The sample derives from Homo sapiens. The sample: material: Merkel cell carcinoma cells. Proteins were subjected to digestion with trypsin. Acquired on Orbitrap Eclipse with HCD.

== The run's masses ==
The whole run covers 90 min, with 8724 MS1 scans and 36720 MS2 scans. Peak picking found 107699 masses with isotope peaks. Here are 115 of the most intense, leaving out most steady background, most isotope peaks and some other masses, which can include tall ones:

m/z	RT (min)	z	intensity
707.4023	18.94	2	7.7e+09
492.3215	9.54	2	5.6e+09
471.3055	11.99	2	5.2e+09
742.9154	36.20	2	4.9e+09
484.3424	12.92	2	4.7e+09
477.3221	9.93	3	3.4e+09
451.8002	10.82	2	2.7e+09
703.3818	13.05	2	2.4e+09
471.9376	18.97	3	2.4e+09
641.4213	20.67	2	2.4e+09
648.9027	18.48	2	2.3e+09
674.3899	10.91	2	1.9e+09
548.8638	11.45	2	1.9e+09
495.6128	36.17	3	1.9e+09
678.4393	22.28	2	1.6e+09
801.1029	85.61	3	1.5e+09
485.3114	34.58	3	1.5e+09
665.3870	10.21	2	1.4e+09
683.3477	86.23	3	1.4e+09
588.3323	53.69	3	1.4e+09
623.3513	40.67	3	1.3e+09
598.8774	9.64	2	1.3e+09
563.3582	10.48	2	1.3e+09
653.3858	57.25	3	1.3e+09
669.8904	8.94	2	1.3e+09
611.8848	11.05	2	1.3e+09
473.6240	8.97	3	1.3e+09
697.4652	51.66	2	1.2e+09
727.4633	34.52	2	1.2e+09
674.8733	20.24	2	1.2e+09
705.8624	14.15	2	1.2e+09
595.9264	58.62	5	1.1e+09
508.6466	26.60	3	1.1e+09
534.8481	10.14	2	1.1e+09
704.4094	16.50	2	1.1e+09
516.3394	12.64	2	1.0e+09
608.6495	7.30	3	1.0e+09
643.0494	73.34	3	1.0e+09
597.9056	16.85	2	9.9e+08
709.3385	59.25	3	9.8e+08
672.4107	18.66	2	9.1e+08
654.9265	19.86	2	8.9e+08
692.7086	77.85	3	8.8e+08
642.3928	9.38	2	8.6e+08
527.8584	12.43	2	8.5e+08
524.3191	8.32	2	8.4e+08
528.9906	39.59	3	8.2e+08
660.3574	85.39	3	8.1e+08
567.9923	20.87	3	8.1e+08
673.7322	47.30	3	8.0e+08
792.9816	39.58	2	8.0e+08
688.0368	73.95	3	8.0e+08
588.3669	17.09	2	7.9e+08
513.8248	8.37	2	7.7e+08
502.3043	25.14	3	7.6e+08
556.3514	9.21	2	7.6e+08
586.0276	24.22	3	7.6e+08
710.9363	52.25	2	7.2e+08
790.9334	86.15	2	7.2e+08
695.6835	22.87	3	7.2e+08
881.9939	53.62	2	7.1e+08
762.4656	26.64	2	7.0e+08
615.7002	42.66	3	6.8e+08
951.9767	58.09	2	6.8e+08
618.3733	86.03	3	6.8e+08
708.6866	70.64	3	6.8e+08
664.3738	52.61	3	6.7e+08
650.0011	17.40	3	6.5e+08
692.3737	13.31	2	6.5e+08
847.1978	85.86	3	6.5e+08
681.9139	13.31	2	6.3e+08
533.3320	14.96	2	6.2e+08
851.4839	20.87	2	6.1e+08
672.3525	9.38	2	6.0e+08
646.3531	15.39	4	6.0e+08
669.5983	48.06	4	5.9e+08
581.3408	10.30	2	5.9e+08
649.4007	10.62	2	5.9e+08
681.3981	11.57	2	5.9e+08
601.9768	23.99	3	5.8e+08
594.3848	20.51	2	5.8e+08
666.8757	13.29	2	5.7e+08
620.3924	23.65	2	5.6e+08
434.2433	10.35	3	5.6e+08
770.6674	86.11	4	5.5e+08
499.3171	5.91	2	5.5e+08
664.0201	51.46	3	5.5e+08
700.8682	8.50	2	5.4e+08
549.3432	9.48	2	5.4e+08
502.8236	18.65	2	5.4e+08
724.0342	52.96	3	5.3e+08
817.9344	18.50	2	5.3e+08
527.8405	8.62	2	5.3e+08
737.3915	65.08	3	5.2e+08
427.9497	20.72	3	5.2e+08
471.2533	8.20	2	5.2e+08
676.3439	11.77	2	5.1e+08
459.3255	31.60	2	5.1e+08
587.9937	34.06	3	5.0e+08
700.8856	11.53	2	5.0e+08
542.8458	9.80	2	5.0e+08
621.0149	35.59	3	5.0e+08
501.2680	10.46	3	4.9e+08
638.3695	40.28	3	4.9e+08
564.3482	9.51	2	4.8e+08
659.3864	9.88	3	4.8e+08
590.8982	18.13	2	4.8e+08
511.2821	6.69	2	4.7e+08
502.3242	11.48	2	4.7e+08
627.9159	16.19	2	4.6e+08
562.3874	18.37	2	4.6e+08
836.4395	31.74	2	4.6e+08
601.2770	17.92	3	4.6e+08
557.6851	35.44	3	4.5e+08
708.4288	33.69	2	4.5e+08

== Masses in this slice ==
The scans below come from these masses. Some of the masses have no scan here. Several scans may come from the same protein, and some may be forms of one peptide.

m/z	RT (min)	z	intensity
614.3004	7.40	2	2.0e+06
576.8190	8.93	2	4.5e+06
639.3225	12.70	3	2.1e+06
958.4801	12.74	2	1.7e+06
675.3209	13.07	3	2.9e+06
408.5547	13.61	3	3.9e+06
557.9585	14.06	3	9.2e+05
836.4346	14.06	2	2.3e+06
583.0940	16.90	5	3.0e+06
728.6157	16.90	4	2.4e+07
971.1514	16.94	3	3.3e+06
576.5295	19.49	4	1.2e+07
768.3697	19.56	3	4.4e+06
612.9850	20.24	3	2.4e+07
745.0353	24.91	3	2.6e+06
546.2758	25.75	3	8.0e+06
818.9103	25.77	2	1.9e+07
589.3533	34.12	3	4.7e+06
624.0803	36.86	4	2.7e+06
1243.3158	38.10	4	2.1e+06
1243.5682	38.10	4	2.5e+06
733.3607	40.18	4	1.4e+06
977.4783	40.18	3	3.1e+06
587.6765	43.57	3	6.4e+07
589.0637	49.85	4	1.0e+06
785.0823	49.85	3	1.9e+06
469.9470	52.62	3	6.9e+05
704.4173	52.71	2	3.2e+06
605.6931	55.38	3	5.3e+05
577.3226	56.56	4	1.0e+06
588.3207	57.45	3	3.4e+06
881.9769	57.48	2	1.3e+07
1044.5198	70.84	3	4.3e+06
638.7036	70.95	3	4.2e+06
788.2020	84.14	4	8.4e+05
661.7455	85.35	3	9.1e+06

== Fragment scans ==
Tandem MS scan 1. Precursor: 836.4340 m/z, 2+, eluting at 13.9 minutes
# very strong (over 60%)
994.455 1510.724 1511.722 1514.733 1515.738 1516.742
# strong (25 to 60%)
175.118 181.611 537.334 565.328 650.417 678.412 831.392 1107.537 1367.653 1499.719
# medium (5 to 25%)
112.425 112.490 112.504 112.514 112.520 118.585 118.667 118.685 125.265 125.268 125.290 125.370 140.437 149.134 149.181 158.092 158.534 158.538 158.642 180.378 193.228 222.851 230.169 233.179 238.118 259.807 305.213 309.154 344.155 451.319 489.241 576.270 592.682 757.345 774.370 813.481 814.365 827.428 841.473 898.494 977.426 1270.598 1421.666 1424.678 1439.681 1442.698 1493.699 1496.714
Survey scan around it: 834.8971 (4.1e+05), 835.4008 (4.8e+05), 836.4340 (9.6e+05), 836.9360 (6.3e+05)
Annotation:
| m/z | ion |
|---|---|
| 158.092 | y1-NH3 |
| 175.118 | y1 |
| 305.213 | cleaved tag |
| 344.155 | y3-NH3 |
| 489.241 | y4 |
| 537.334 | a2 |
| 565.328 | b2 |
| 576.270 | y5 |
| 650.417 | a3 |
| 678.412 | b3 |
| 757.345 | y7-NH3 |
| 774.370 | y7 |
| 813.481 | a4 |
| 814.365 | y8-NH3 |
| 827.428 | p-H2O^2 |
| 831.392 | y8 |
| 841.473 | b4 |
| 898.494 | b5 |
| 977.426 | y9-NH3 |
| 994.455 | y9 |
| 1107.537 | y10 |
| 1270.598 | y11 |
Peptide call: (+304.21)-PYIYGPTSQGER, almost certain, 99%

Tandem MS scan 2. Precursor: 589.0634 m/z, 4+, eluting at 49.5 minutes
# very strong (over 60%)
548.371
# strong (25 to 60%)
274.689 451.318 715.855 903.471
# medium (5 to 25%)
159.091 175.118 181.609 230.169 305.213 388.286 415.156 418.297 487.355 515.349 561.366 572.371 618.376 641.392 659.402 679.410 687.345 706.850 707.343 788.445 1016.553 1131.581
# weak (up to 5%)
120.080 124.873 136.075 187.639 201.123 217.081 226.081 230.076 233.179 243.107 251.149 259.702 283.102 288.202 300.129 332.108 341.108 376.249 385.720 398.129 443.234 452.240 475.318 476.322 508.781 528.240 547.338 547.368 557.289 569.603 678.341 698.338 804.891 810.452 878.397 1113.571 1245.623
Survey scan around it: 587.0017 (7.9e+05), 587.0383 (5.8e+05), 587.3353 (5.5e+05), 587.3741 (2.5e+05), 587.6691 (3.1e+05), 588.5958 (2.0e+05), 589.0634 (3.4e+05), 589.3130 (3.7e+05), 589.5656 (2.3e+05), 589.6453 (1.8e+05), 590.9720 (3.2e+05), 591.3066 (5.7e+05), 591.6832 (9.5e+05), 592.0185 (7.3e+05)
Annotation:
| m/z | ion |
|---|---|
| 217.081 | internal SE |
| 230.076 | internal DN |
| 243.107 | internal NQ |
| 274.689 | y2^2 |
| 300.129 | internal NQG |
| 305.213 | cleaved tag |
| 332.108 | internal SED |
| 415.156 | internal DNQG |
| 451.318 | y1 |
| 487.355 | a2 |
| 515.349 | b2 |
| 548.371 | y2 |
| 572.371 | b3 |
| 641.392 | b4-H2O |
| 659.402 | b4 |
| 679.410 | y3 |
| 788.445 | b5 |
| 810.452 | y4 |
| 903.471 | b6 |
| 1016.553 | b7 |
| 1113.571 | b8-H2O |
| 1131.581 | b8 |
| 1245.623 | b9 |
Peptide call: (+304.21)-PLGSEDIDNQGLMMPK(+304.21), almost certain, 99%

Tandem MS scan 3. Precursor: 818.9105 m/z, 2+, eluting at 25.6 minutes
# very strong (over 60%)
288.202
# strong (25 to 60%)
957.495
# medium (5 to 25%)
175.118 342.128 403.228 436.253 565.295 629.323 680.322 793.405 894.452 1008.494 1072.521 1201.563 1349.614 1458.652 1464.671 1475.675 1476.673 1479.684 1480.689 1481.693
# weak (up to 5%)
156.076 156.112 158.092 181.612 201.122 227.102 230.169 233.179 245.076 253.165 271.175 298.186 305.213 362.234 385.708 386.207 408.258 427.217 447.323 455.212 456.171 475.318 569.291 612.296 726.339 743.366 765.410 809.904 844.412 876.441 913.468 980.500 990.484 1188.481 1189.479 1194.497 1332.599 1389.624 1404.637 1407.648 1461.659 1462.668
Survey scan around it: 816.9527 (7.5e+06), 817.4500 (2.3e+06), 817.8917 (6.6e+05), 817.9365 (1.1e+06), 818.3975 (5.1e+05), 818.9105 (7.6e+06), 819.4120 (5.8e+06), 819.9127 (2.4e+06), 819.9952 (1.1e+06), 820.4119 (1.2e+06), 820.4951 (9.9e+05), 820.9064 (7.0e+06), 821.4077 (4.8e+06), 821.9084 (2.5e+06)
Annotation:
| m/z | ion |
|---|---|
| 158.092 | y1-NH3 |
| 175.118 | y1 |
| 227.102 | internal PE |
| 245.076 | internal ED |
| 271.175 | y2-NH3 |
| 288.202 | y2 |
| 305.213 | cleaved tag |
| 342.128 | internal PED |
| 403.228 | y3 |
| 408.258 | a1 |
| 436.253 | b1 |
| 455.212 | internal PEDI |
| 456.171 | internal NPED |
| 565.295 | b2 |
| 612.296 | y5-NH3 |
| 629.323 | y5 |
| 680.322 | b3 |
| 726.339 | y6-NH3 |
| 743.366 | y6 |
| 765.410 | a4 |
| 793.405 | b4 |
| 809.904 | p-H2O^2 |
| 844.412 | y7 |
| 876.441 | b5-H2O |
| 894.452 | b5 |
| 957.495 | y8 |
| 980.500 | a6 |
| 990.484 | b6-H2O |
| 1008.494 | b6 |
| 1072.521 | y9 |
| 1201.563 | y10 |
| 1332.599 | b9-NH3 |
| 1349.614 | b9 |
Peptide call: (+304.21)-MEDLTNPEDIR, almost certain, 99%

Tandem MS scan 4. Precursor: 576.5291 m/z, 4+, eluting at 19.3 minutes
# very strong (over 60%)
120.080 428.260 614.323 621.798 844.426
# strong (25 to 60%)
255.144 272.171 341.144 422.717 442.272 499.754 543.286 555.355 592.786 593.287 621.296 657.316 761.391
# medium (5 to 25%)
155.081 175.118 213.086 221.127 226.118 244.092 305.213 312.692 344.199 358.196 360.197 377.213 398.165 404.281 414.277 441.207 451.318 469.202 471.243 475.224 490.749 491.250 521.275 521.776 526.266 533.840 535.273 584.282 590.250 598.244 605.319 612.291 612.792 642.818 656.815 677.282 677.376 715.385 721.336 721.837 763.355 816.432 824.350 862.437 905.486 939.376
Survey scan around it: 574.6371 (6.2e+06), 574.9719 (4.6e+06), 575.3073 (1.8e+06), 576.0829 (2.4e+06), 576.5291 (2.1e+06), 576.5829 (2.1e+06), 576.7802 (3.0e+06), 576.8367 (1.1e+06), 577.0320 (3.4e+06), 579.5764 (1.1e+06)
Annotation:
| m/z | ion |
|---|---|
| 120.080 | immonium F |
| 155.081 | internal PG |
| 175.118 | y1 |
| 226.118 | internal PGA |
| 244.092 | internal GAD |
| 255.144 | y2-NH3 |
| 272.171 | y2 |
| 305.213 | cleaved tag |
| 341.144 | internal PGAD |
| 358.196 | b3^2 |
| 398.165 | internal PGADG |
| 414.277 | a1 |
| 422.717 | b4^2 |
| 428.260 | y4 |
| 442.272 | b1 |
| 469.202 | internal PGADGA |
| 471.243 | b5^2 |
| 490.749 | b6-H2O^2 |
| 491.250 | b6-H2O^2 isotope |
| 499.754 | b6^2 |
| 535.273 | b7^2 |
| 543.286 | y5 |
| 555.355 | b2 |
| 592.786 | b8^2 |
| 593.287 | b8^2 isotope |
| 612.291 | b9-H2O^2 |
| 612.792 | b9-H2O^2 isotope |
| 614.323 | y6 |
| 621.296 | b9^2 |
| 621.798 | b9^2 isotope |
| 656.815 | b10^2 |
| 657.316 | b10^2 isotope |
| 715.385 | b3 |
| 721.336 | b11^2 |
| 721.837 | b11^2 isotope |
| 761.391 | y7 |
| 816.432 | a4 |
| 844.426 | b4 |
| 862.437 | y8 |
Peptide call: (+304.21)-HLC(+57.02)EPGADGAETFADGVPR, almost certain, 99%

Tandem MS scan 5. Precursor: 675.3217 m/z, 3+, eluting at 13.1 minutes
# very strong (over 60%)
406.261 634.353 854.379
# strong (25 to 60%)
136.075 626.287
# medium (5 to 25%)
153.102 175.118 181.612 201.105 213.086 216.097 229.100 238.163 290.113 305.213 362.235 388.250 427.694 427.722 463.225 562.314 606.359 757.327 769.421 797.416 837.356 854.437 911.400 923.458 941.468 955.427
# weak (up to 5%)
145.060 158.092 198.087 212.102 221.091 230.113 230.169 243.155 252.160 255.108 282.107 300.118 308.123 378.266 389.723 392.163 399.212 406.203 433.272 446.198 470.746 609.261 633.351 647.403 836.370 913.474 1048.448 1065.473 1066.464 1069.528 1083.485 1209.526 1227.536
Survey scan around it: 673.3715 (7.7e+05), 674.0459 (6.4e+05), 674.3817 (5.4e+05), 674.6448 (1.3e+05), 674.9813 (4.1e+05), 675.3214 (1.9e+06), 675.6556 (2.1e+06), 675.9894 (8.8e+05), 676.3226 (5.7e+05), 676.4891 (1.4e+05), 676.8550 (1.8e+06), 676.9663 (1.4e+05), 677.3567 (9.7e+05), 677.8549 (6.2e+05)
Annotation:
| m/z | ion |
|---|---|
| 136.075 | immonium Y |
| 145.060 | internal GS |
| 158.092 | y1-NH3 |
| 175.118 | y1 |
| 198.087 | internal SQ-H2O |
| 201.105 | internal PM-CO |
| 212.102 | internal QT-H2O |
| 216.097 | internal SQ |
| 221.091 | internal YG |
| 229.100 | internal PM |
| 230.113 | internal QT |
| 290.113 | internal YGS-H2O |
| 305.213 | cleaved tag |
| 308.123 | internal YGS |
| 378.266 | a1 |
| 392.163 | internal PMY |
| 406.203 | y4 |
| 406.261 | b1 |
| 427.694 | y8^2 |
| 446.198 | y5-NH3 |
| 463.225 | y5 |
| 606.359 | a3 |
| 609.261 | y6-NH3 |
| 626.287 | y6 |
| 634.353 | b3 |
| 757.327 | y7 |
| 769.421 | a4 |
| 797.416 | b4 |
| 836.370 | y8-H2O |
| 837.356 | y8-NH3 |
| 854.379 | y8 |
| 854.437 | b5 |
| 913.474 | a6 |
| 923.458 | b6-H2O |
| 941.468 | b6 |
| 955.427 | y9 |
| 1065.473 | y10-H2O |
| 1066.464 | y10-NH3 |
| 1069.528 | b7 |
| 1083.485 | y10 |
| 1209.526 | y12-H2O |
| 1227.536 | y12 |
Peptide call: (+304.21)-TPMYGSQTPMYGSGSR, almost certain, 99%

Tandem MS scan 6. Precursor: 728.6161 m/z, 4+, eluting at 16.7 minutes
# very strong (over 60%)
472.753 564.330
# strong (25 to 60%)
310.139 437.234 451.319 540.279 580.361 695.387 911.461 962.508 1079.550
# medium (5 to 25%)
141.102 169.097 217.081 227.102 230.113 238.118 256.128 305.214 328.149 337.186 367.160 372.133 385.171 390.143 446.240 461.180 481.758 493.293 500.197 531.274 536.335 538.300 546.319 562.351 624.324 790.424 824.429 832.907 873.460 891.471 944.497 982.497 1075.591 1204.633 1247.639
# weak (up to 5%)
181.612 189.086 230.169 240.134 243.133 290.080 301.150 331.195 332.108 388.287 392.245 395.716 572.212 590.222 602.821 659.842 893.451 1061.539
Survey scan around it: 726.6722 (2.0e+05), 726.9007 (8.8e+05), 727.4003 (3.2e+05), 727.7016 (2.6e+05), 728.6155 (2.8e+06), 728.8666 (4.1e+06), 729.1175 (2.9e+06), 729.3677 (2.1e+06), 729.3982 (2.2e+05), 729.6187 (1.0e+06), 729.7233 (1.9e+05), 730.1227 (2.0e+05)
Annotation:
| m/z | ion |
|---|---|
| 141.102 | internal AP-CO |
| 169.097 | internal AP |
| 189.086 | internal SE-CO |
| 217.081 | internal SE |
| 227.102 | internal PE |
| 230.113 | internal TQ |
| 238.118 | internal PAS-H2O |
| 240.134 | internal APA |
| 243.133 | internal IE |
| 256.128 | internal PAS |
| 290.080 | internal EC(+57.02) |
| 301.150 | internal TQA |
| 305.214 | cleaved tag |
| 310.139 | internal PET-H2O |
| 328.149 | internal PET |
| 332.108 | internal SED |
| 337.186 | internal APAP |
| 372.133 | internal C(+57.02)TQ-H2O |
| 385.171 | internal PASE |
| 390.143 | internal C(+57.02)TQ |
| 392.245 | b1 |
| 451.319 | y1 |
| 461.180 | internal C(+57.02)TQA |
| 493.293 | b2 |
| 500.197 | internal PASED |
| 531.274 | y7-H2O^2 |
| 536.335 | a3 |
| 540.279 | y7^2 |
| 546.319 | b3-H2O |
| 562.351 | y2-H2O |
| 564.330 | b3 |
| 580.361 | y2 |
| 624.324 | y9^2 |
| 659.842 | y10^2 |
| 695.387 | y3 |
| 790.424 | b5 |
| 824.429 | y4 |
| 873.460 | b6-H2O |
| 891.471 | b6 |
| 893.451 | y5-H2O |
| 911.461 | y5 |
| 944.497 | b7-H2O |
| 962.508 | b7 |
| 982.497 | y6 |
| 1075.591 | b8 |
| 1079.550 | y7 |
| 1204.633 | b9 |
| 1247.639 | y9 |
Peptide call: (+304.21)-STAPETAIEC(+57.02)TQAPAPASEDEK(+304.21), almost certain, 99%

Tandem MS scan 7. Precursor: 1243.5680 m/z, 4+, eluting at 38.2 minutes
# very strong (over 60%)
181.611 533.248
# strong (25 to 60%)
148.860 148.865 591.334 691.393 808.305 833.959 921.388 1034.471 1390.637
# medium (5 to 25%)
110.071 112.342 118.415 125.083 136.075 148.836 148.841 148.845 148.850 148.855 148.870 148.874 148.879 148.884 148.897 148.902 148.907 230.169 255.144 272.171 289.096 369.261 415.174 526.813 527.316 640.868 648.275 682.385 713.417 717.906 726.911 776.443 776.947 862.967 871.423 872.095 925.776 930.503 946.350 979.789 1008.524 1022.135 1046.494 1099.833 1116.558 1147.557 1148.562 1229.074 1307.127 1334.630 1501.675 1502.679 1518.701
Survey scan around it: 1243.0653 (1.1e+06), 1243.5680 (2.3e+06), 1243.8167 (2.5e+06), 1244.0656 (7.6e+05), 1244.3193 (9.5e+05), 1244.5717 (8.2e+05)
Annotation:
| m/z | ion |
|---|---|
| 110.071 | immonium H |
| 136.075 | immonium Y |
| 255.144 | y2-NH3 |
| 272.171 | y2 |
| 289.096 | internal C(+57.02)Q |
| 369.261 | b1^2 |
| 415.174 | y3-NH3 |
| 526.813 | b4^2 |
| 527.316 | b4^2 isotope |
| 533.248 | y4 |
| 591.334 | b5^2 |
| 640.868 | b6^2 |
| 648.275 | y5 |
| 682.385 | b7-H2O^2 |
| 691.393 | b7^2 |
| 717.906 | b8-H2O^2 |
| 726.911 | b8^2 |
| 776.443 | b9^2 |
| 776.947 | b9^2 isotope |
| 808.305 | y6 |
| 833.959 | b10^2 |
| 871.423 | b18^3 |
| 921.388 | y7 |
| 925.776 | b19^3 |
| 1008.524 | b13^2 |
| 1022.135 | b21^3 |
| 1034.471 | y8 |
| 1116.558 | b15^2 |
| 1147.557 | y9 |
| 1148.562 | y9 isotope |
| 1390.637 | y12 |
| 1501.675 | y13-NH3 |
| 1502.679 | y13-NH3 isotope |
| 1518.701 | y13 |
Peptide call: (+304.21)-K(+304.21)GEEEVTAVDGYETDHQDYC(+57.02)EVC(+57.02)QQGGEIILC(+57.02)DTC(+57.02)PR selected as M+2, highly likely, 95%

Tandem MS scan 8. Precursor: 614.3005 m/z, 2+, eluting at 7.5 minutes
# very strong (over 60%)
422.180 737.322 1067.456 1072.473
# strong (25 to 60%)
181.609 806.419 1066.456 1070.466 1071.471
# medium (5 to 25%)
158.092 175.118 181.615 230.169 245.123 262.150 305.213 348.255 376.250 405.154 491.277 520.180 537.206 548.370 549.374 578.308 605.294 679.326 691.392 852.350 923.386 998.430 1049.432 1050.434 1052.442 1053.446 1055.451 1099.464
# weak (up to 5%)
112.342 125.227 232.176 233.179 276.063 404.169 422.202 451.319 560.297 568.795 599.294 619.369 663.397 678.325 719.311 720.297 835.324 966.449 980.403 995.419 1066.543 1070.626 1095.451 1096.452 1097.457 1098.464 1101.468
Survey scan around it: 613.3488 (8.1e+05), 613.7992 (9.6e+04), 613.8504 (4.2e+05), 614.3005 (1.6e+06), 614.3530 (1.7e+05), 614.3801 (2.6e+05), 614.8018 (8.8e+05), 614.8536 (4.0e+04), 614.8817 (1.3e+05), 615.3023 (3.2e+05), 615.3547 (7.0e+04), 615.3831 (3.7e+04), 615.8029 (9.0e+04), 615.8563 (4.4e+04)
Annotation:
| m/z | ion |
|---|---|
| 158.092 | y1-NH3 |
| 175.118 | y1 |
| 245.123 | y2-NH3 |
| 262.150 | y2 |
| 276.063 | internal DC(+57.02) |
| 305.213 | cleaved tag |
| 348.255 | a1 |
| 376.250 | b1 |
| 404.169 | y3-H2O |
| 405.154 | y3-NH3 |
| 422.180 | y3 |
| 491.277 | b2 |
| 520.180 | y4-NH3 |
| 537.206 | y4 |
| 560.297 | b3-H2O |
| 578.308 | b3 |
| 605.294 | p-H2O^2 |
| 663.397 | a4 |
| 691.392 | b4 |
| 719.311 | y6-H2O |
| 720.297 | y6-NH3 |
| 737.322 | y6 |
| 806.419 | b5 |
| 835.324 | y7-NH3 |
| 852.350 | y7 |
| 966.449 | b6 |
Peptide call: (+304.21)-ADSLDC(+57.02)SR, almost certain, 99%

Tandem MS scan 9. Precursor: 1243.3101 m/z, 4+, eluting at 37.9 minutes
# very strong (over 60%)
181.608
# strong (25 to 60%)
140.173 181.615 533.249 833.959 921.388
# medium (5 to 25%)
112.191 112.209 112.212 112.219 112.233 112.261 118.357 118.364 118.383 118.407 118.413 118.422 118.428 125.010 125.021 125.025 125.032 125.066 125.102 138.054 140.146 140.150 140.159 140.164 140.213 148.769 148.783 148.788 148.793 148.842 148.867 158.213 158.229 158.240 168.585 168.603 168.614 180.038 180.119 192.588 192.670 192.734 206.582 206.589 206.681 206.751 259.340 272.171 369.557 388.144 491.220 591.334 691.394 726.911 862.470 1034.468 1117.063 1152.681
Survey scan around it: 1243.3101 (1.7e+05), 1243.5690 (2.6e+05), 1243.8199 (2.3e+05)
Annotation:
| m/z | ion |
|---|---|
| 272.171 | y2 |
| 533.249 | y4 |
| 591.334 | b5^2 |
| 691.394 | b7^2 |
| 726.911 | b8^2 |
| 833.959 | b10^2 |
| 862.470 | b11^2 |
| 921.388 | y7 |
| 1034.468 | y8 |
Peptide call: (+304.21)-K(+304.21)GEEEVTAVDGYETDHQ(+0.98)DYC(+57.02)EVC(+57.02)QQGGEIILC(+57.02)DTC(+57.02)PR, less likely, 30%; (+304.21)-K(+304.21)GEEEVTAVDGYETDHQDYC(+57.02)EVC(+57.02)Q(+0.98)QGGEIILC(+57.02)DTC(+57.02)PR, less likely, 25%; (+304.21)-K(+304.21)GEEEVTAVDGYETDHQDYC(+57.02)EVC(+57.02)QQ(+0.98)GGEIILC(+57.02)DTC(+57.02)PR, less likely, 20%; (+304.21)-K(+304.21)GEEEVTAVDGYETDHQDYC(+57.02)EVC(+57.02)QQGGEIILC(+57.02)DTC(+57.02)PR selected as M+1, less likely, 10%
The 1 Da shift has two readings: isotope or deamidation.

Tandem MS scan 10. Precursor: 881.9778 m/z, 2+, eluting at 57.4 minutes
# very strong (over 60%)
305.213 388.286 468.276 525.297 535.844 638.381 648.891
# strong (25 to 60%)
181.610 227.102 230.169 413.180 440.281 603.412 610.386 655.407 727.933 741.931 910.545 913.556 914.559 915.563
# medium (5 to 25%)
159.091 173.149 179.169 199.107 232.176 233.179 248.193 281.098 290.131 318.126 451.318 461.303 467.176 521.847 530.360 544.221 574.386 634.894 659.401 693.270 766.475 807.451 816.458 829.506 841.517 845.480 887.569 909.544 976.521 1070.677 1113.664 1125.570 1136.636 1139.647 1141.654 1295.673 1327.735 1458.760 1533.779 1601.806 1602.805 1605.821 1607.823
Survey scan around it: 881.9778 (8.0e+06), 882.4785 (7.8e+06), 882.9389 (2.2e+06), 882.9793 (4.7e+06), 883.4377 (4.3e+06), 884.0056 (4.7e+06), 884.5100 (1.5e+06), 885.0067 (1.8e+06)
Annotation:
| m/z | ion |
|---|---|
| 159.091 | immonium W |
| 281.098 | y2 |
| 305.213 | cleaved tag |
| 413.180 | internal PEW |
| 440.281 | a1 |
| 467.176 | y3 |
| 468.276 | b1 |
| 525.297 | b2 |
| 535.844 | b4^2 |
| 544.221 | internal PEWM |
| 603.412 | internal GIK(+304.21) |
| 610.386 | a3 |
| 638.381 | b3 |
| 648.891 | b6^2 |
| 659.401 | internal K(+304.21)PE |
| 693.270 | y5 |
| 741.931 | b7^2 |
| 807.451 | b8^2 |
| 845.480 | internal K(+304.21)PEW |
| 1070.677 | b4 |
| 1125.570 | y6 |
| 1295.673 | y8 |
Peptide call: (+304.21)-YGIK(+304.21)PEWMM, almost certain, 99%

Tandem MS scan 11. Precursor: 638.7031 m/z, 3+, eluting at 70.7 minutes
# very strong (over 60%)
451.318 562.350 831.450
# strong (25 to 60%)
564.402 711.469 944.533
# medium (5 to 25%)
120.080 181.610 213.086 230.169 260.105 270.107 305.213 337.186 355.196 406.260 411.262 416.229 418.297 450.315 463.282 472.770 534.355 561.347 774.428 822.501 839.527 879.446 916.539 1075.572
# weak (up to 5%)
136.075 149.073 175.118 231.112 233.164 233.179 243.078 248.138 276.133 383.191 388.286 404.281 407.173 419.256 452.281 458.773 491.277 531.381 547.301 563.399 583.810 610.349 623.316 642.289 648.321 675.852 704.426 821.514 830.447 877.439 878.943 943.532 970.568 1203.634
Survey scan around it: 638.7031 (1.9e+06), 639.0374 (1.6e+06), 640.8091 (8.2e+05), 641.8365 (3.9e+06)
Annotation:
| m/z | ion |
|---|---|
| 120.080 | immonium F |
| 213.086 | internal PD |
| 248.138 | internal QF-CO |
| 260.105 | internal MQ |
| 270.107 | internal PDG |
| 276.133 | internal QF |
| 305.213 | cleaved tag |
| 383.191 | internal PDGI |
| 406.260 | b1 |
| 407.173 | internal MQF |
| 451.318 | y1 |
| 463.282 | b2 |
| 534.355 | a3 |
| 562.350 | b3 |
| 564.402 | y2 |
| 642.289 | internal PDGIMQ |
| 711.469 | y3 |
| 774.428 | b5 |
| 821.514 | y4-H2O |
| 822.501 | y4-NH3 |
| 831.450 | b6 |
| 839.527 | y4 |
| 916.539 | a7 |
| 944.533 | b7 |
| 970.568 | y5 |
| 1075.572 | b8 |
| 1203.634 | b9 |
Peptide call: (+304.21)-TGVPDGIMQFIK(+304.21), almost certain, 99%

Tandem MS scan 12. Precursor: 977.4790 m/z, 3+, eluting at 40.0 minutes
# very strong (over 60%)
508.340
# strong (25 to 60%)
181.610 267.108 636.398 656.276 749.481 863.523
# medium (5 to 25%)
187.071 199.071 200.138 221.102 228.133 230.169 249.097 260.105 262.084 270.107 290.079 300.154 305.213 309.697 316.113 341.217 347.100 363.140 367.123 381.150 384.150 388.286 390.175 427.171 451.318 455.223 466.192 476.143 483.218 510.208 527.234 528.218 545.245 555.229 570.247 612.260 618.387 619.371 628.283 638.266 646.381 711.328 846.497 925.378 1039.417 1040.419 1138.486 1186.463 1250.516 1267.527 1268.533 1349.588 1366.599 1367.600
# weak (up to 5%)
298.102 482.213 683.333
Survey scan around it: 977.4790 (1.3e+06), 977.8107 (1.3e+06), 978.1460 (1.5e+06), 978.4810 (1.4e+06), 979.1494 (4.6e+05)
Annotation:
| m/z | ion |
|---|---|
| 187.071 | internal EG |
| 200.138 | internal IN-CO |
| 228.133 | internal IN |
| 249.097 | b2-H2O |
| 260.105 | internal VC(+57.02) |
| 262.084 | internal C(+57.02)E-CO |
| 267.108 | b2 |
| 270.107 | internal PGD |
| 290.079 | internal C(+57.02)E |
| 298.102 | internal EGE-H2O |
| 300.154 | internal GEL |
| 305.213 | cleaved tag |
| 316.113 | internal EGE |
| 341.217 | internal LIN |
| 347.100 | internal C(+57.02)EG |
| 363.140 | b3-H2O |
| 381.150 | b3 |
| 384.150 | internal PGDN |
| 390.175 | internal NFQ |
| 451.318 | y1 |
| 476.143 | internal C(+57.02)EGE |
| 483.218 | internal PGDNV |
| 508.340 | y2 |
| 510.208 | b4-H2O |
| 527.234 | internal HNFQ |
| 528.218 | b4 |
| 612.260 | internal PGDNVE |
| 618.387 | y3-H2O |
| 619.371 | y3-NH3 |
| 628.283 | a5 |
| 636.398 | y3 |
| 638.266 | b5-H2O |
| 656.276 | b5 |
| 749.481 | y4 |
| 846.497 | y5-NH3 |
| 863.523 | y5 |
| 925.378 | b8 |
| 1039.417 | b9 |
| 1040.419 | b9 isotope |
| 1138.486 | b10 |
| 1267.527 | b11 |
| 1268.533 | b11 isotope |
| 1366.599 | b12 |
| 1367.600 | b12 isotope |
Peptide call: EHNFQPGDNVEVC(+57.02)EGELINLQGK(+304.21), almost certain, 99%

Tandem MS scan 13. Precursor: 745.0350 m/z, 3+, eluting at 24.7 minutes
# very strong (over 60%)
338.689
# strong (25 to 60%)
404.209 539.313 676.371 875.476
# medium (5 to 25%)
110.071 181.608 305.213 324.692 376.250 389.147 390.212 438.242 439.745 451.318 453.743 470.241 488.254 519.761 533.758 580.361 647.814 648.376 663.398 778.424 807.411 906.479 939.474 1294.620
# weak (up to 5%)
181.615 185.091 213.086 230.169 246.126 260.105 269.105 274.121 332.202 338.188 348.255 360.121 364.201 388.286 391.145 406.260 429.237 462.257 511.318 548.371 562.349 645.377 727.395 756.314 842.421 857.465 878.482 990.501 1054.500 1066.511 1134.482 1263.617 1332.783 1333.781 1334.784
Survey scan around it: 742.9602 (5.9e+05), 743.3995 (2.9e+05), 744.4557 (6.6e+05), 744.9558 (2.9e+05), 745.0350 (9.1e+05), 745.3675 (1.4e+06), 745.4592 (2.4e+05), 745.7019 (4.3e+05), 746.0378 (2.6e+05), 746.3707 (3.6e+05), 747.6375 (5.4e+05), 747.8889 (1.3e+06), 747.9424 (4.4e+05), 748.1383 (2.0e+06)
Annotation:
| m/z | ion |
|---|---|
| 110.071 | immonium H |
| 185.091 | internal DP-CO |
| 213.086 | internal DP |
| 246.126 | internal C(+57.02)L-CO |
| 260.105 | internal VC(+57.02) |
| 269.105 | internal HM |
| 274.121 | internal C(+57.02)L |
| 305.213 | cleaved tag |
| 332.202 | y3-CH4SO^2 |
| 338.689 | b3^2 |
| 348.255 | a1 |
| 360.121 | internal PDM(+15.99) |
| 364.201 | y3^2 |
| 376.250 | b1 |
| 389.147 | internal C(+57.02)LD |
| 391.145 | internal MVC(+57.02) |
| 404.209 | b4^2 |
| 438.242 | y5-CH4SO^2 |
| 451.318 | y1 |
| 453.743 | b5^2 |
| 470.241 | y5^2 |
| 511.318 | a2 |
| 533.758 | b6^2 |
| 539.313 | b2 |
| 562.349 | y2-H2O |
| 580.361 | y2 |
| 647.814 | b8^2 |
| 648.376 | a3 |
| 663.398 | y3-CH4SO |
| 676.371 | b3 |
| 727.395 | y3 |
| 778.424 | y4-CH4SO |
| 807.411 | b4 |
| 842.421 | y4 |
| 875.476 | y5-CH4SO |
| 878.482 | a5 |
| 906.479 | b5 |
| 939.474 | y5 |
| 990.501 | y6-CH4SO |
| 1054.500 | y6 |
| 1066.511 | b6 |
| 1263.617 | y8-CH4SO |
| 1294.620 | b8 |
Peptide call: (+304.21)-AYHMVC(+57.02)LDPDM(+15.99)EK(+304.21), almost certain, 99%

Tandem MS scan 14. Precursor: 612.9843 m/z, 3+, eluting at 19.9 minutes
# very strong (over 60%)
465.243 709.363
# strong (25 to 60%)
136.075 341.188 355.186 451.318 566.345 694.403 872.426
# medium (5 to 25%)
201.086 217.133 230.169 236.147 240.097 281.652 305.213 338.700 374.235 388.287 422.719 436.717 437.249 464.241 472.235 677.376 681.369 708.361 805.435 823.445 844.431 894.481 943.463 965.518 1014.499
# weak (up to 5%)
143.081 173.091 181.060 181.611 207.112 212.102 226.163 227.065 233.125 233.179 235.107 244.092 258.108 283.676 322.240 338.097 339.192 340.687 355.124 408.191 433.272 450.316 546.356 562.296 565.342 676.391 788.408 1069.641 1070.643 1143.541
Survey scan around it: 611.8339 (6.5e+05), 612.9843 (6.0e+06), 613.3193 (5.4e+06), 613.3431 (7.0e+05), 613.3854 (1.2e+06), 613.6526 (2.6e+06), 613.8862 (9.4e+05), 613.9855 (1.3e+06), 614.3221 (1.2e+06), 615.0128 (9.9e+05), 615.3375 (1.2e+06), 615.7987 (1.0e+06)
Annotation:
| m/z | ion |
|---|---|
| 136.075 | immonium Y |
| 143.081 | internal AA |
| 173.091 | internal AE-CO |
| 201.086 | internal AE |
| 207.112 | internal YA-CO |
| 226.163 | y1^2 |
| 235.107 | internal YA |
| 240.097 | internal EQ-H2O |
| 244.092 | internal QD |
| 258.108 | internal EQ |
| 283.676 | y2^2 |
| 305.213 | cleaved tag |
| 338.700 | y3-H2O^2 |
| 339.192 | y3-NH3^2 |
| 408.191 | internal PFY |
| 437.249 | a1 |
| 451.318 | y1 |
| 465.243 | b1 |
| 562.296 | b2 |
| 566.345 | y2 |
| 676.391 | y3-H2O |
| 677.376 | y3-NH3 |
| 681.369 | a3 |
| 694.403 | y3 |
| 709.363 | b3 |
| 805.435 | y4-H2O |
| 823.445 | y4 |
| 844.431 | a4 |
| 872.426 | b4 |
| 894.481 | y5 |
| 943.463 | b5 |
| 965.518 | y6 |
| 1014.499 | b6 |
| 1143.541 | b7 |
Peptide call: (+304.21)-C(+57.02)PFYAAEQDK(+304.21), almost certain, 99%

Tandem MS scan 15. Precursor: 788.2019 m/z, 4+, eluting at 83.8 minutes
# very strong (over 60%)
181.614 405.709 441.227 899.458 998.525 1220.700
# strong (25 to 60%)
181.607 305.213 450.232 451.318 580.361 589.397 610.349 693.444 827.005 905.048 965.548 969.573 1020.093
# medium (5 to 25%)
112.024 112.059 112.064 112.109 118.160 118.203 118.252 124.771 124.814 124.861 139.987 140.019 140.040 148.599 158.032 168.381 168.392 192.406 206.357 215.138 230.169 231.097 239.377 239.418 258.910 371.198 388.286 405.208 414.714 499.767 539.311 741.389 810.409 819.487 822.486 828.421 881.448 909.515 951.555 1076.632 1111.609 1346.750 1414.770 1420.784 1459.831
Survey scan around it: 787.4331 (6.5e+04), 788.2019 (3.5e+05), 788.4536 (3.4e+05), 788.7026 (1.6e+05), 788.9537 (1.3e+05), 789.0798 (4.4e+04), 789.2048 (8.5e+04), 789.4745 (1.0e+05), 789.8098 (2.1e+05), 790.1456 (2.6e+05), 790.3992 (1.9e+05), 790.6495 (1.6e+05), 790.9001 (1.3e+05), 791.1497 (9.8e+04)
Annotation:
| m/z | ion |
|---|---|
| 215.138 | internal IT |
| 231.097 | internal TE |
| 305.213 | cleaved tag |
| 451.318 | y1 |
| 539.311 | b2 |
| 580.361 | y2 |
| 589.397 | internal GVK(+304.21) |
| 610.349 | b3 |
| 693.444 | y3 |
| 741.389 | b4 |
| 810.409 | b5-H2O |
| 822.486 | y4 |
| 827.005 | y9^2 |
| 828.421 | b5 |
| 881.448 | b6-H2O |
| 899.458 | b6 |
| 905.048 | y11^2 |
| 909.515 | y5 |
| 965.548 | b13^2 |
| 969.573 | y12^2 |
| 998.525 | b7 |
| 1020.093 | y13^2 |
| 1076.632 | y14^2 |
| 1111.609 | b8 |
| 1220.700 | y8 |
Peptide call: (+304.21)-SFAMSAVITEGVK(+304.21)PTLSELEK(+304.21), almost certain, 99%

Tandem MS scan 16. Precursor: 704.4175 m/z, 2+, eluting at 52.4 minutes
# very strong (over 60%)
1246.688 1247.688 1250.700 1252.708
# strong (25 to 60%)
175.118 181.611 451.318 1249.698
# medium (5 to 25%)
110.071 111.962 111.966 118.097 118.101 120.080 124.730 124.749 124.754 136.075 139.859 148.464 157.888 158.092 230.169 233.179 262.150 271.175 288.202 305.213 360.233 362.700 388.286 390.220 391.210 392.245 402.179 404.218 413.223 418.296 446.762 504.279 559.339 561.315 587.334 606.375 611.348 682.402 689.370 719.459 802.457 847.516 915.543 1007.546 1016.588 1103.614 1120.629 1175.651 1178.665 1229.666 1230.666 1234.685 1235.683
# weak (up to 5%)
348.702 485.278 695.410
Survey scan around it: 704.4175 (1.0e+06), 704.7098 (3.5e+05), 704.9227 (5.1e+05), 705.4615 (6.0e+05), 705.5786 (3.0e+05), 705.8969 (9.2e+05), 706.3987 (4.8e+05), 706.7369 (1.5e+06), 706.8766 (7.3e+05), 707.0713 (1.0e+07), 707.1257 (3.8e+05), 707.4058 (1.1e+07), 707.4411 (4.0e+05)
Annotation:
| m/z | ion |
|---|---|
| 158.092 | y1-NH3 |
| 175.118 | y1 |
| 271.175 | y2-NH3 |
| 288.202 | y2 |
| 305.213 | cleaved tag |
| 392.245 | b1 |
| 561.315 | y4 |
| 606.375 | b3 |
| 689.370 | y5 |
| 695.410 | p-H2O^2 |
| 719.459 | b4 |
| 802.457 | y6 |
| 847.516 | b5 |
| 915.543 | y7 |
| 1007.546 | b6 |
| 1016.588 | y8 |
| 1120.629 | b7 |
Peptide call: (+304.21)-STLIQC(+57.02)LIR, almost certain, 99%

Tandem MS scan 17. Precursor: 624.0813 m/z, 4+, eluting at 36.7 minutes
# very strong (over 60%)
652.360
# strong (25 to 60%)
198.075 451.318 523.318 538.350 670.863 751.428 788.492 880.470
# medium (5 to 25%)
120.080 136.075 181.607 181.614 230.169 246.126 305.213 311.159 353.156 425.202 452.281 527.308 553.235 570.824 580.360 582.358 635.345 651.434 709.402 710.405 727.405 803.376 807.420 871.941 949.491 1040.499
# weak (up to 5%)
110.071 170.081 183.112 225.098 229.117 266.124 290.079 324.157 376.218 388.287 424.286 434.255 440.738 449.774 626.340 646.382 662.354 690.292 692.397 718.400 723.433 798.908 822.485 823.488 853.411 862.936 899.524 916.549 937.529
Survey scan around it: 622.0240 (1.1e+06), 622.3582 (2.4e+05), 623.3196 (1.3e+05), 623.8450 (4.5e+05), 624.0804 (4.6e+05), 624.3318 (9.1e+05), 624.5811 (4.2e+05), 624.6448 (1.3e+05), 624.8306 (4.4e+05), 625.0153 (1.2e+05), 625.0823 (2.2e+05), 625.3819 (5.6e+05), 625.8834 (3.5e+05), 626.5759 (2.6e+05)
Annotation:
| m/z | ion |
|---|---|
| 110.071 | immonium H |
| 120.080 | immonium F |
| 225.098 | internal SH |
| 229.117 | internal EV |
| 266.124 | internal HQ |
| 290.079 | internal EC(+57.02) |
| 305.213 | cleaved tag |
| 353.156 | internal SHQ |
| 424.286 | a1 |
| 449.774 | y5-H2O^2 |
| 451.318 | y1 |
| 452.281 | b1 |
| 523.318 | b2 |
| 527.308 | y6^2 |
| 538.350 | y2 |
| 570.824 | y7^2 |
| 626.340 | y8-H2O^2 |
| 635.345 | y8^2 |
| 651.434 | y3 |
| 652.360 | b3 |
| 662.354 | y9-NH3^2 |
| 670.863 | y9^2 |
| 718.400 | y10-H2O^2 |
| 723.433 | a4 |
| 727.405 | y10^2 |
| 751.428 | b4 |
| 788.492 | y4 |
| 798.908 | y11-NH3^2 |
| 807.420 | y11^2 |
| 853.411 | b12^2 |
| 862.936 | y12-H2O^2 |
| 871.941 | y12^2 |
| 880.470 | b5 |
| 899.524 | y5-NH3 |
| 916.549 | y5 |
| 1040.499 | b6 |
Peptide call: (+304.21)-FAEVEC(+57.02)LAESHQHLSK(+304.21), almost certain, 99%

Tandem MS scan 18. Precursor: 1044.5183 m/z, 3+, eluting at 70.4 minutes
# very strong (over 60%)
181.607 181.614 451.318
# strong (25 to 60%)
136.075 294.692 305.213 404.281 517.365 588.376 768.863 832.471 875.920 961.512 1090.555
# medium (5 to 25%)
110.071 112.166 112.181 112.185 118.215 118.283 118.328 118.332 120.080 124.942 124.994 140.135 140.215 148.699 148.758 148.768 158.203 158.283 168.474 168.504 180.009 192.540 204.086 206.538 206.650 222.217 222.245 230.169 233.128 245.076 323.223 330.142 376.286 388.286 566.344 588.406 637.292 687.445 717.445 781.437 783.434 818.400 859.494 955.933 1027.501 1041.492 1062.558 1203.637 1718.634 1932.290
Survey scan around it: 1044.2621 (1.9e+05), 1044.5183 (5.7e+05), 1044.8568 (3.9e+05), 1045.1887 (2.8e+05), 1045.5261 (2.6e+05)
Annotation:
| m/z | ion |
|---|---|
| 110.071 | immonium H |
| 120.080 | immonium F |
| 136.075 | immonium Y |
| 294.692 | y2^2 |
| 305.213 | cleaved tag |
| 376.286 | a1 |
| 404.281 | b1 |
| 451.318 | y1 |
| 517.365 | b2 |
| 588.376 | y2 |
| 588.406 | b3 |
| 687.445 | y3 |
| 717.445 | b4 |
| 832.471 | b5 |
| 859.494 | y5 |
| 961.512 | b6 |
| 1062.558 | a7 |
| 1090.555 | b7 |
| 1203.637 | b8 |
Peptide call: (+304.21)-VLAEDEELYGDFEDLETGDVHK(+304.21), almost certain, 99%

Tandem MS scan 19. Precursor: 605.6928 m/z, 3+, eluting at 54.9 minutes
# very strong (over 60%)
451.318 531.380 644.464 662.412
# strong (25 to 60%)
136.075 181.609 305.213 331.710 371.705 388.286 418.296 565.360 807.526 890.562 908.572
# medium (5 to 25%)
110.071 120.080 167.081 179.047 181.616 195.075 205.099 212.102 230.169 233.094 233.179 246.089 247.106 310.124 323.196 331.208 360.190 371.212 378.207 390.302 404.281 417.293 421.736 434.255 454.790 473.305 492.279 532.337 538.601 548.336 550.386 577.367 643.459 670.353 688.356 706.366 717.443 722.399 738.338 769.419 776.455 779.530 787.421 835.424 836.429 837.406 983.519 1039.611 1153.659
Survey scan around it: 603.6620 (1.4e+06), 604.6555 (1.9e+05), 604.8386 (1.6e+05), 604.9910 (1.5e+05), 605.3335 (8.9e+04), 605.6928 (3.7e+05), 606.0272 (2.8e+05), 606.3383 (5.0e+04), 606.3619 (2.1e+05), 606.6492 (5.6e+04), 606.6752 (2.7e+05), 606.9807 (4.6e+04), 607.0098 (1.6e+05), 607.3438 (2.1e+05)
Annotation:
| m/z | ion |
|---|---|
| 136.075 | immonium Y |
| 205.099 | internal TM-CO |
| 212.102 | internal NP |
| 233.094 | internal TM |
| 246.089 | internal MN |
| 305.213 | cleaved tag |
| 323.196 | y3-NH3^2 |
| 331.710 | y3^2 |
| 390.302 | a1 |
| 418.296 | b1 |
| 451.318 | y1 |
| 531.380 | b2 |
| 548.336 | y2-NH3 |
| 565.360 | y2 |
| 644.464 | b3 |
| 662.412 | y3 |
| 776.455 | y4 |
| 779.530 | a4 |
| 807.526 | b4 |
| 890.562 | b5-H2O |
| 908.572 | b5 |
| 1039.611 | b6 |
| 1153.659 | b7 |
Peptide call: (+304.21)-ILLYTMNPNK(+304.21), almost certain, 99%

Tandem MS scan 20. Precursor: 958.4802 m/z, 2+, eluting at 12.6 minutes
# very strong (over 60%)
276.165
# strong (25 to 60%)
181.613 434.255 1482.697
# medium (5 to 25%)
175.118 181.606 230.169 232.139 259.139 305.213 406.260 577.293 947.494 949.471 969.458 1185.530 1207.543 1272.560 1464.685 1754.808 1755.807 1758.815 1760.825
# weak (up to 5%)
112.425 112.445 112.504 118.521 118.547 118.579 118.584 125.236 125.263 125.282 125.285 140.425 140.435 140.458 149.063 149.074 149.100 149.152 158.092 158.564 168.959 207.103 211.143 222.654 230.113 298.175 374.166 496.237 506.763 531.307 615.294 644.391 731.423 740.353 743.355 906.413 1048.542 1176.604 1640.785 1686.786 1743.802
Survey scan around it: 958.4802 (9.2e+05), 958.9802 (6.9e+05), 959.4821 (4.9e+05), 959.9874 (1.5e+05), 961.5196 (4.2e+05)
Annotation:
| m/z | ion |
|---|---|
| 158.092 | y1-NH3 |
| 175.118 | y1 |
| 211.143 | internal PL |
| 230.113 | internal TQ |
| 259.139 | y2-NH3 |
| 276.165 | y2 |
| 298.175 | internal PLS |
| 305.213 | cleaved tag |
| 374.166 | y3-NH3 |
| 406.260 | a1 |
| 434.255 | b1 |
| 531.307 | b2 |
| 577.293 | y5 |
| 615.294 | internal PLSSET |
| 644.391 | b3 |
| 731.423 | b4 |
| 740.353 | y6 |
| 947.494 | b6 |
| 949.471 | p-H2O^2 |
| 969.458 | y8 |
| 1048.542 | b7 |
| 1176.604 | b8 |
| 1185.530 | y10 |
| 1272.560 | y11 |
| 1464.685 | y13-H2O |
| 1482.697 | y13 |
| 1640.785 | b12 |
Peptide call: (+304.21)-EPLSSETQYSVDTR, almost certain, 99%

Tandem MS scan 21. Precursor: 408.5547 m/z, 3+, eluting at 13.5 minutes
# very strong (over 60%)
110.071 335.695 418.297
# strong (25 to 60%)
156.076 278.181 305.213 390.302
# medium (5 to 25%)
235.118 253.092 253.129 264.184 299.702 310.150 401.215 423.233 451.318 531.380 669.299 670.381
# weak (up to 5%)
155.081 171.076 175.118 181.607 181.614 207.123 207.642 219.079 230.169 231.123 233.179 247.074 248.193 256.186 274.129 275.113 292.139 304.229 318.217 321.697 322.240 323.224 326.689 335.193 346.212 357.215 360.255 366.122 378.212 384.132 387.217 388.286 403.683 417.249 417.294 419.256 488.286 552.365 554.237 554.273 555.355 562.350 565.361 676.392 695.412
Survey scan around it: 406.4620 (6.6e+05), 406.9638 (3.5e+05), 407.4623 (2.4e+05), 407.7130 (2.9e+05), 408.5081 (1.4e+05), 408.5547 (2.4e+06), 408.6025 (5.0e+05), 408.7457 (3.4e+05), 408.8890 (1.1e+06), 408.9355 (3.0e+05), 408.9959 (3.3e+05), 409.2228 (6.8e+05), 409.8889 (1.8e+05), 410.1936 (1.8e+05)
Annotation:
| m/z | ion |
|---|---|
| 110.071 | immonium H |
| 155.081 | internal GP |
| 156.076 | y1 |
| 219.079 | internal DM-CO |
| 235.118 | y2-H2O |
| 247.074 | internal DM |
| 253.092 | internal HD |
| 253.129 | y2 |
| 278.181 | b2^2 |
| 292.139 | y3-H2O |
| 305.213 | cleaved tag |
| 310.150 | y3 |
| 326.689 | b3-H2O^2 |
| 335.695 | b3^2 |
| 384.132 | internal HDM |
| 390.302 | a1 |
| 401.215 | b4^2 |
| 403.683 | y7^2 |
| 418.297 | b1 |
| 423.233 | y4 |
| 554.273 | y5 |
| 555.355 | b2 |
| 669.299 | y6 |
| 670.381 | b3 |
Peptide call: (+304.21)-LHDMLGPH, almost certain, 99%

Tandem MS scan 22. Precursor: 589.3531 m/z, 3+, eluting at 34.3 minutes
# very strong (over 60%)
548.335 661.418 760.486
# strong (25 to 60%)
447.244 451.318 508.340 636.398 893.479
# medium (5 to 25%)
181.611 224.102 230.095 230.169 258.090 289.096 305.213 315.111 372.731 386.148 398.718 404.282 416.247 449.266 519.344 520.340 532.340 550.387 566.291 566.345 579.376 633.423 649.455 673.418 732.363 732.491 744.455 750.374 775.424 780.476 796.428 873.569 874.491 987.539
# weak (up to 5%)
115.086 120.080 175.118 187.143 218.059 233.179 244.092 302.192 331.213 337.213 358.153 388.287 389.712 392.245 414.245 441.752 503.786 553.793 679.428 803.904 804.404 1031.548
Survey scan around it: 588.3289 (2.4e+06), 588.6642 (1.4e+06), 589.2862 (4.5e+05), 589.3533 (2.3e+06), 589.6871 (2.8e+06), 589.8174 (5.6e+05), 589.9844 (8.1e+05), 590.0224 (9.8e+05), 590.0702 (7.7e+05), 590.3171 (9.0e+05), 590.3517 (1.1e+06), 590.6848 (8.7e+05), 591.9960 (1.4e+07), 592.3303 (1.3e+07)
Annotation:
| m/z | ion |
|---|---|
| 218.059 | internal C(+57.02)G |
| 230.095 | internal PC(+57.02)-CO |
| 258.090 | internal PC(+57.02) |
| 289.096 | internal C(+57.02)GA |
| 305.213 | cleaved tag |
| 315.111 | internal PC(+57.02)G |
| 386.148 | internal PC(+57.02)GA |
| 392.245 | b1 |
| 398.718 | y5^2 |
| 447.244 | y6^2 |
| 449.266 | b2 |
| 451.318 | y1 |
| 503.786 | y7^2 |
| 508.340 | y2 |
| 520.340 | a3 |
| 548.335 | b3 |
| 579.376 | y3 |
| 633.423 | a4 |
| 636.398 | y4 |
| 661.418 | b4 |
| 732.491 | a5 |
| 760.486 | b5 |
| 796.428 | y5 |
| 873.569 | b6 |
| 893.479 | y6 |
Peptide call: (+304.21)-SGVIVLPC(+57.02)GAGK(+304.21), almost certain, 99%

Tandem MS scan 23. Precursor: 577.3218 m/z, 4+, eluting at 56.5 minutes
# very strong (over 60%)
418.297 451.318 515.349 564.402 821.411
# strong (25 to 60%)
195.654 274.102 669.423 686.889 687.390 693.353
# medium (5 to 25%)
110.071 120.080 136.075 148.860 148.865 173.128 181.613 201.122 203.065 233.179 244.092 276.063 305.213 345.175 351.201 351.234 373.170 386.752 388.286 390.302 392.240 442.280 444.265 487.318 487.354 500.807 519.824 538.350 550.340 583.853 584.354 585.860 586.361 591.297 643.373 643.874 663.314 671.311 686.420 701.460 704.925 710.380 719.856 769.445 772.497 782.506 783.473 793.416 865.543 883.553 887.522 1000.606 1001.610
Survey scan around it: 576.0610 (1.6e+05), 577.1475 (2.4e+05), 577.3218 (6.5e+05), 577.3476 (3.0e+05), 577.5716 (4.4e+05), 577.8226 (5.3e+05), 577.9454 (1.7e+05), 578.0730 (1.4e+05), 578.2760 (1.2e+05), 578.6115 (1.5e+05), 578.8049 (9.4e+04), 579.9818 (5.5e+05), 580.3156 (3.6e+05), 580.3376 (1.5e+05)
Annotation:
| m/z | ion |
|---|---|
| 110.071 | immonium H |
| 173.128 | internal IS-CO |
| 201.122 | internal IS |
| 203.065 | internal SD |
| 244.092 | internal DQ |
| 274.102 | internal SDA |
| 276.063 | internal C(+57.02)D |
| 305.213 | cleaved tag |
| 351.234 | y3^2 |
| 373.170 | internal SDAV |
| 386.752 | y4^2 |
| 390.302 | a1 |
| 418.297 | b1 |
| 444.265 | y5^2 |
| 451.318 | y1 |
| 500.807 | y6^2 |
| 550.340 | y7^2 |
| 564.402 | y2 |
| 585.860 | y8^2 |
| 586.361 | y8^2 isotope |
| 643.373 | y9^2 |
| 643.874 | y9^2 isotope |
| 686.889 | y10^2 |
| 687.390 | y10^2 isotope |
| 693.353 | b3 |
| 701.460 | y3 |
| 772.497 | y4 |
| 793.416 | a4 |
| 821.411 | b4 |
| 887.522 | y5 |
| 1000.606 | y6 |
| 1001.610 | y6 isotope |
Peptide call: (+304.21)-IC(+57.02)DQISDAVLDAHLK(+304.21), almost certain, 99%

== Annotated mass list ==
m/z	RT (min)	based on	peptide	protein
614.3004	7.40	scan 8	(+304.21)-ADSLDC(+57.02)SR	BMS1
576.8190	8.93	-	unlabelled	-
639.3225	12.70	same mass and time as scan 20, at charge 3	(+304.21)-EPLSSETQYSVDTR	PIPSL (or a close relative)
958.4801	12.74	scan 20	(+304.21)-EPLSSETQYSVDTR	PIPSL (or a close relative)
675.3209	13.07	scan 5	(+304.21)-TPMYGSQTPMYGSGSR	SUPT5H
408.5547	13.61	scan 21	(+304.21)-LHDMLGPH	CHD4
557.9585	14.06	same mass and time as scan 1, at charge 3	(+304.21)-PYIYGPTSQGER	ERCC3
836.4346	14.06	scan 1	(+304.21)-PYIYGPTSQGER	ERCC3
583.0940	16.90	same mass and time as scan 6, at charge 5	(+304.21)-STAPETAIEC(+57.02)TQAPAPASEDEK(+304.21)	CHD4
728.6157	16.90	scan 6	(+304.21)-STAPETAIEC(+57.02)TQAPAPASEDEK(+304.21)	CHD4
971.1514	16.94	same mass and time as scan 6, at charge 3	(+304.21)-STAPETAIEC(+57.02)TQAPAPASEDEK(+304.21)	CHD4
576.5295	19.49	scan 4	(+304.21)-HLC(+57.02)EPGADGAETFADGVPR	CHD4 (or a close relative)
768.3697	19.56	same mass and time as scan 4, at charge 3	(+304.21)-HLC(+57.02)EPGADGAETFADGVPR	CHD4 (or a close relative)
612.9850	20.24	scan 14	(+304.21)-C(+57.02)PFYAAEQDK(+304.21)	HMOX2
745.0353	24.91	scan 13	(+304.21)-AYHMVC(+57.02)LDPDM(+15.99)EK(+304.21)	CHD4
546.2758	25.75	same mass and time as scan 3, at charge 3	(+304.21)-MEDLTNPEDIR	BMS1
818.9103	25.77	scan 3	(+304.21)-MEDLTNPEDIR	BMS1
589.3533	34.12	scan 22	(+304.21)-SGVIVLPC(+57.02)GAGK(+304.21)	ERCC3
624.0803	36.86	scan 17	(+304.21)-FAEVEC(+57.02)LAESHQHLSK(+304.21)	CHD4
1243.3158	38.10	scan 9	(+304.21)-K(+304.21)GEEEVTAVDGYETDHQ(+0.98)DYC(+57.02)EVC(+57.02)QQGGEIILC(+57.02)DTC(+57.02)PR (uncertain)	CHD4
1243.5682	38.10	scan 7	(+304.21)-K(+304.21)GEEEVTAVDGYETDHQDYC(+57.02)EVC(+57.02)QQGGEIILC(+57.02)DTC(+57.02)PR selected as M+2	CHD4
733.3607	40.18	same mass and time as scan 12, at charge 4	EHNFQPGDNVEVC(+57.02)EGELINLQGK(+304.21)	SUPT5H
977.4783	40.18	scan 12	EHNFQPGDNVEVC(+57.02)EGELINLQGK(+304.21)	SUPT5H
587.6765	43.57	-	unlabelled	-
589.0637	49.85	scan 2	(+304.21)-PLGSEDIDNQGLMMPK(+304.21)	BMS1
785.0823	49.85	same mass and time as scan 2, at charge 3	(+304.21)-PLGSEDIDNQGLMMPK(+304.21)	BMS1
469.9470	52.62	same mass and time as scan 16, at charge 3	(+304.21)-STLIQC(+57.02)LIR	BMS1
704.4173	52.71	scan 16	(+304.21)-STLIQC(+57.02)LIR	BMS1
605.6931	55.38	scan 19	(+304.21)-ILLYTMNPNK(+304.21)	ERCC3
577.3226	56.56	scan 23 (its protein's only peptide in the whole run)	(+304.21)-IC(+57.02)DQISDAVLDAHLK(+304.21)	MAT1A (rests on one peptide)
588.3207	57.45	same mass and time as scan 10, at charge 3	(+304.21)-YGIK(+304.21)PEWMM	CHD4 (or a close relative)
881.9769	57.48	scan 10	(+304.21)-YGIK(+304.21)PEWMM	CHD4 (or a close relative)
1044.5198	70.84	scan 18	(+304.21)-VLAEDEELYGDFEDLETGDVHK(+304.21)	BMS1
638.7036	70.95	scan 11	(+304.21)-TGVPDGIMQFIK(+304.21)	ERCC3
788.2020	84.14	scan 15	(+304.21)-SFAMSAVITEGVK(+304.21)PTLSELEK(+304.21)	SUPT5H
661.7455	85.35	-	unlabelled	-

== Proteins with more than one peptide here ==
- Scans 1, 11, 19 and 22: 4 peptides of General transcription and DNA repair factor IIH helicase/translocase subunit XPB (ERCC3, P19447). These scans cover residues 146-157, 335-346, 531-540 and 578-589 of its 782 residues.
- Scans 2, 3, 8, 16 and 18: 5 peptides of Ribosome biogenesis protein BMS1 homolog (BMS1, Q14692). These scans cover residues 96-104, 261-271, 400-415, 729-736 and 772-793 of its 1282 residues.
- Scans 4, 6, 7, 9, 10, 13, 17 and 21: 7 peptides of Chromodomain-helicase-DNA-binding protein 4 (CHD4, Q14839). These scans cover residues 354-403, 615-623, 946-953, 1466-1484, 1585-1606 and 1822-1837 of its 1912 residues. 2 of the peptides could also come from a close relative.
- Scans 5, 12 and 15: 3 peptides of Transcription elongation factor SPT5 (SUPT5H, O00267). These scans cover residues 375-395, 417-439 and 768-783 of its 1087 residues.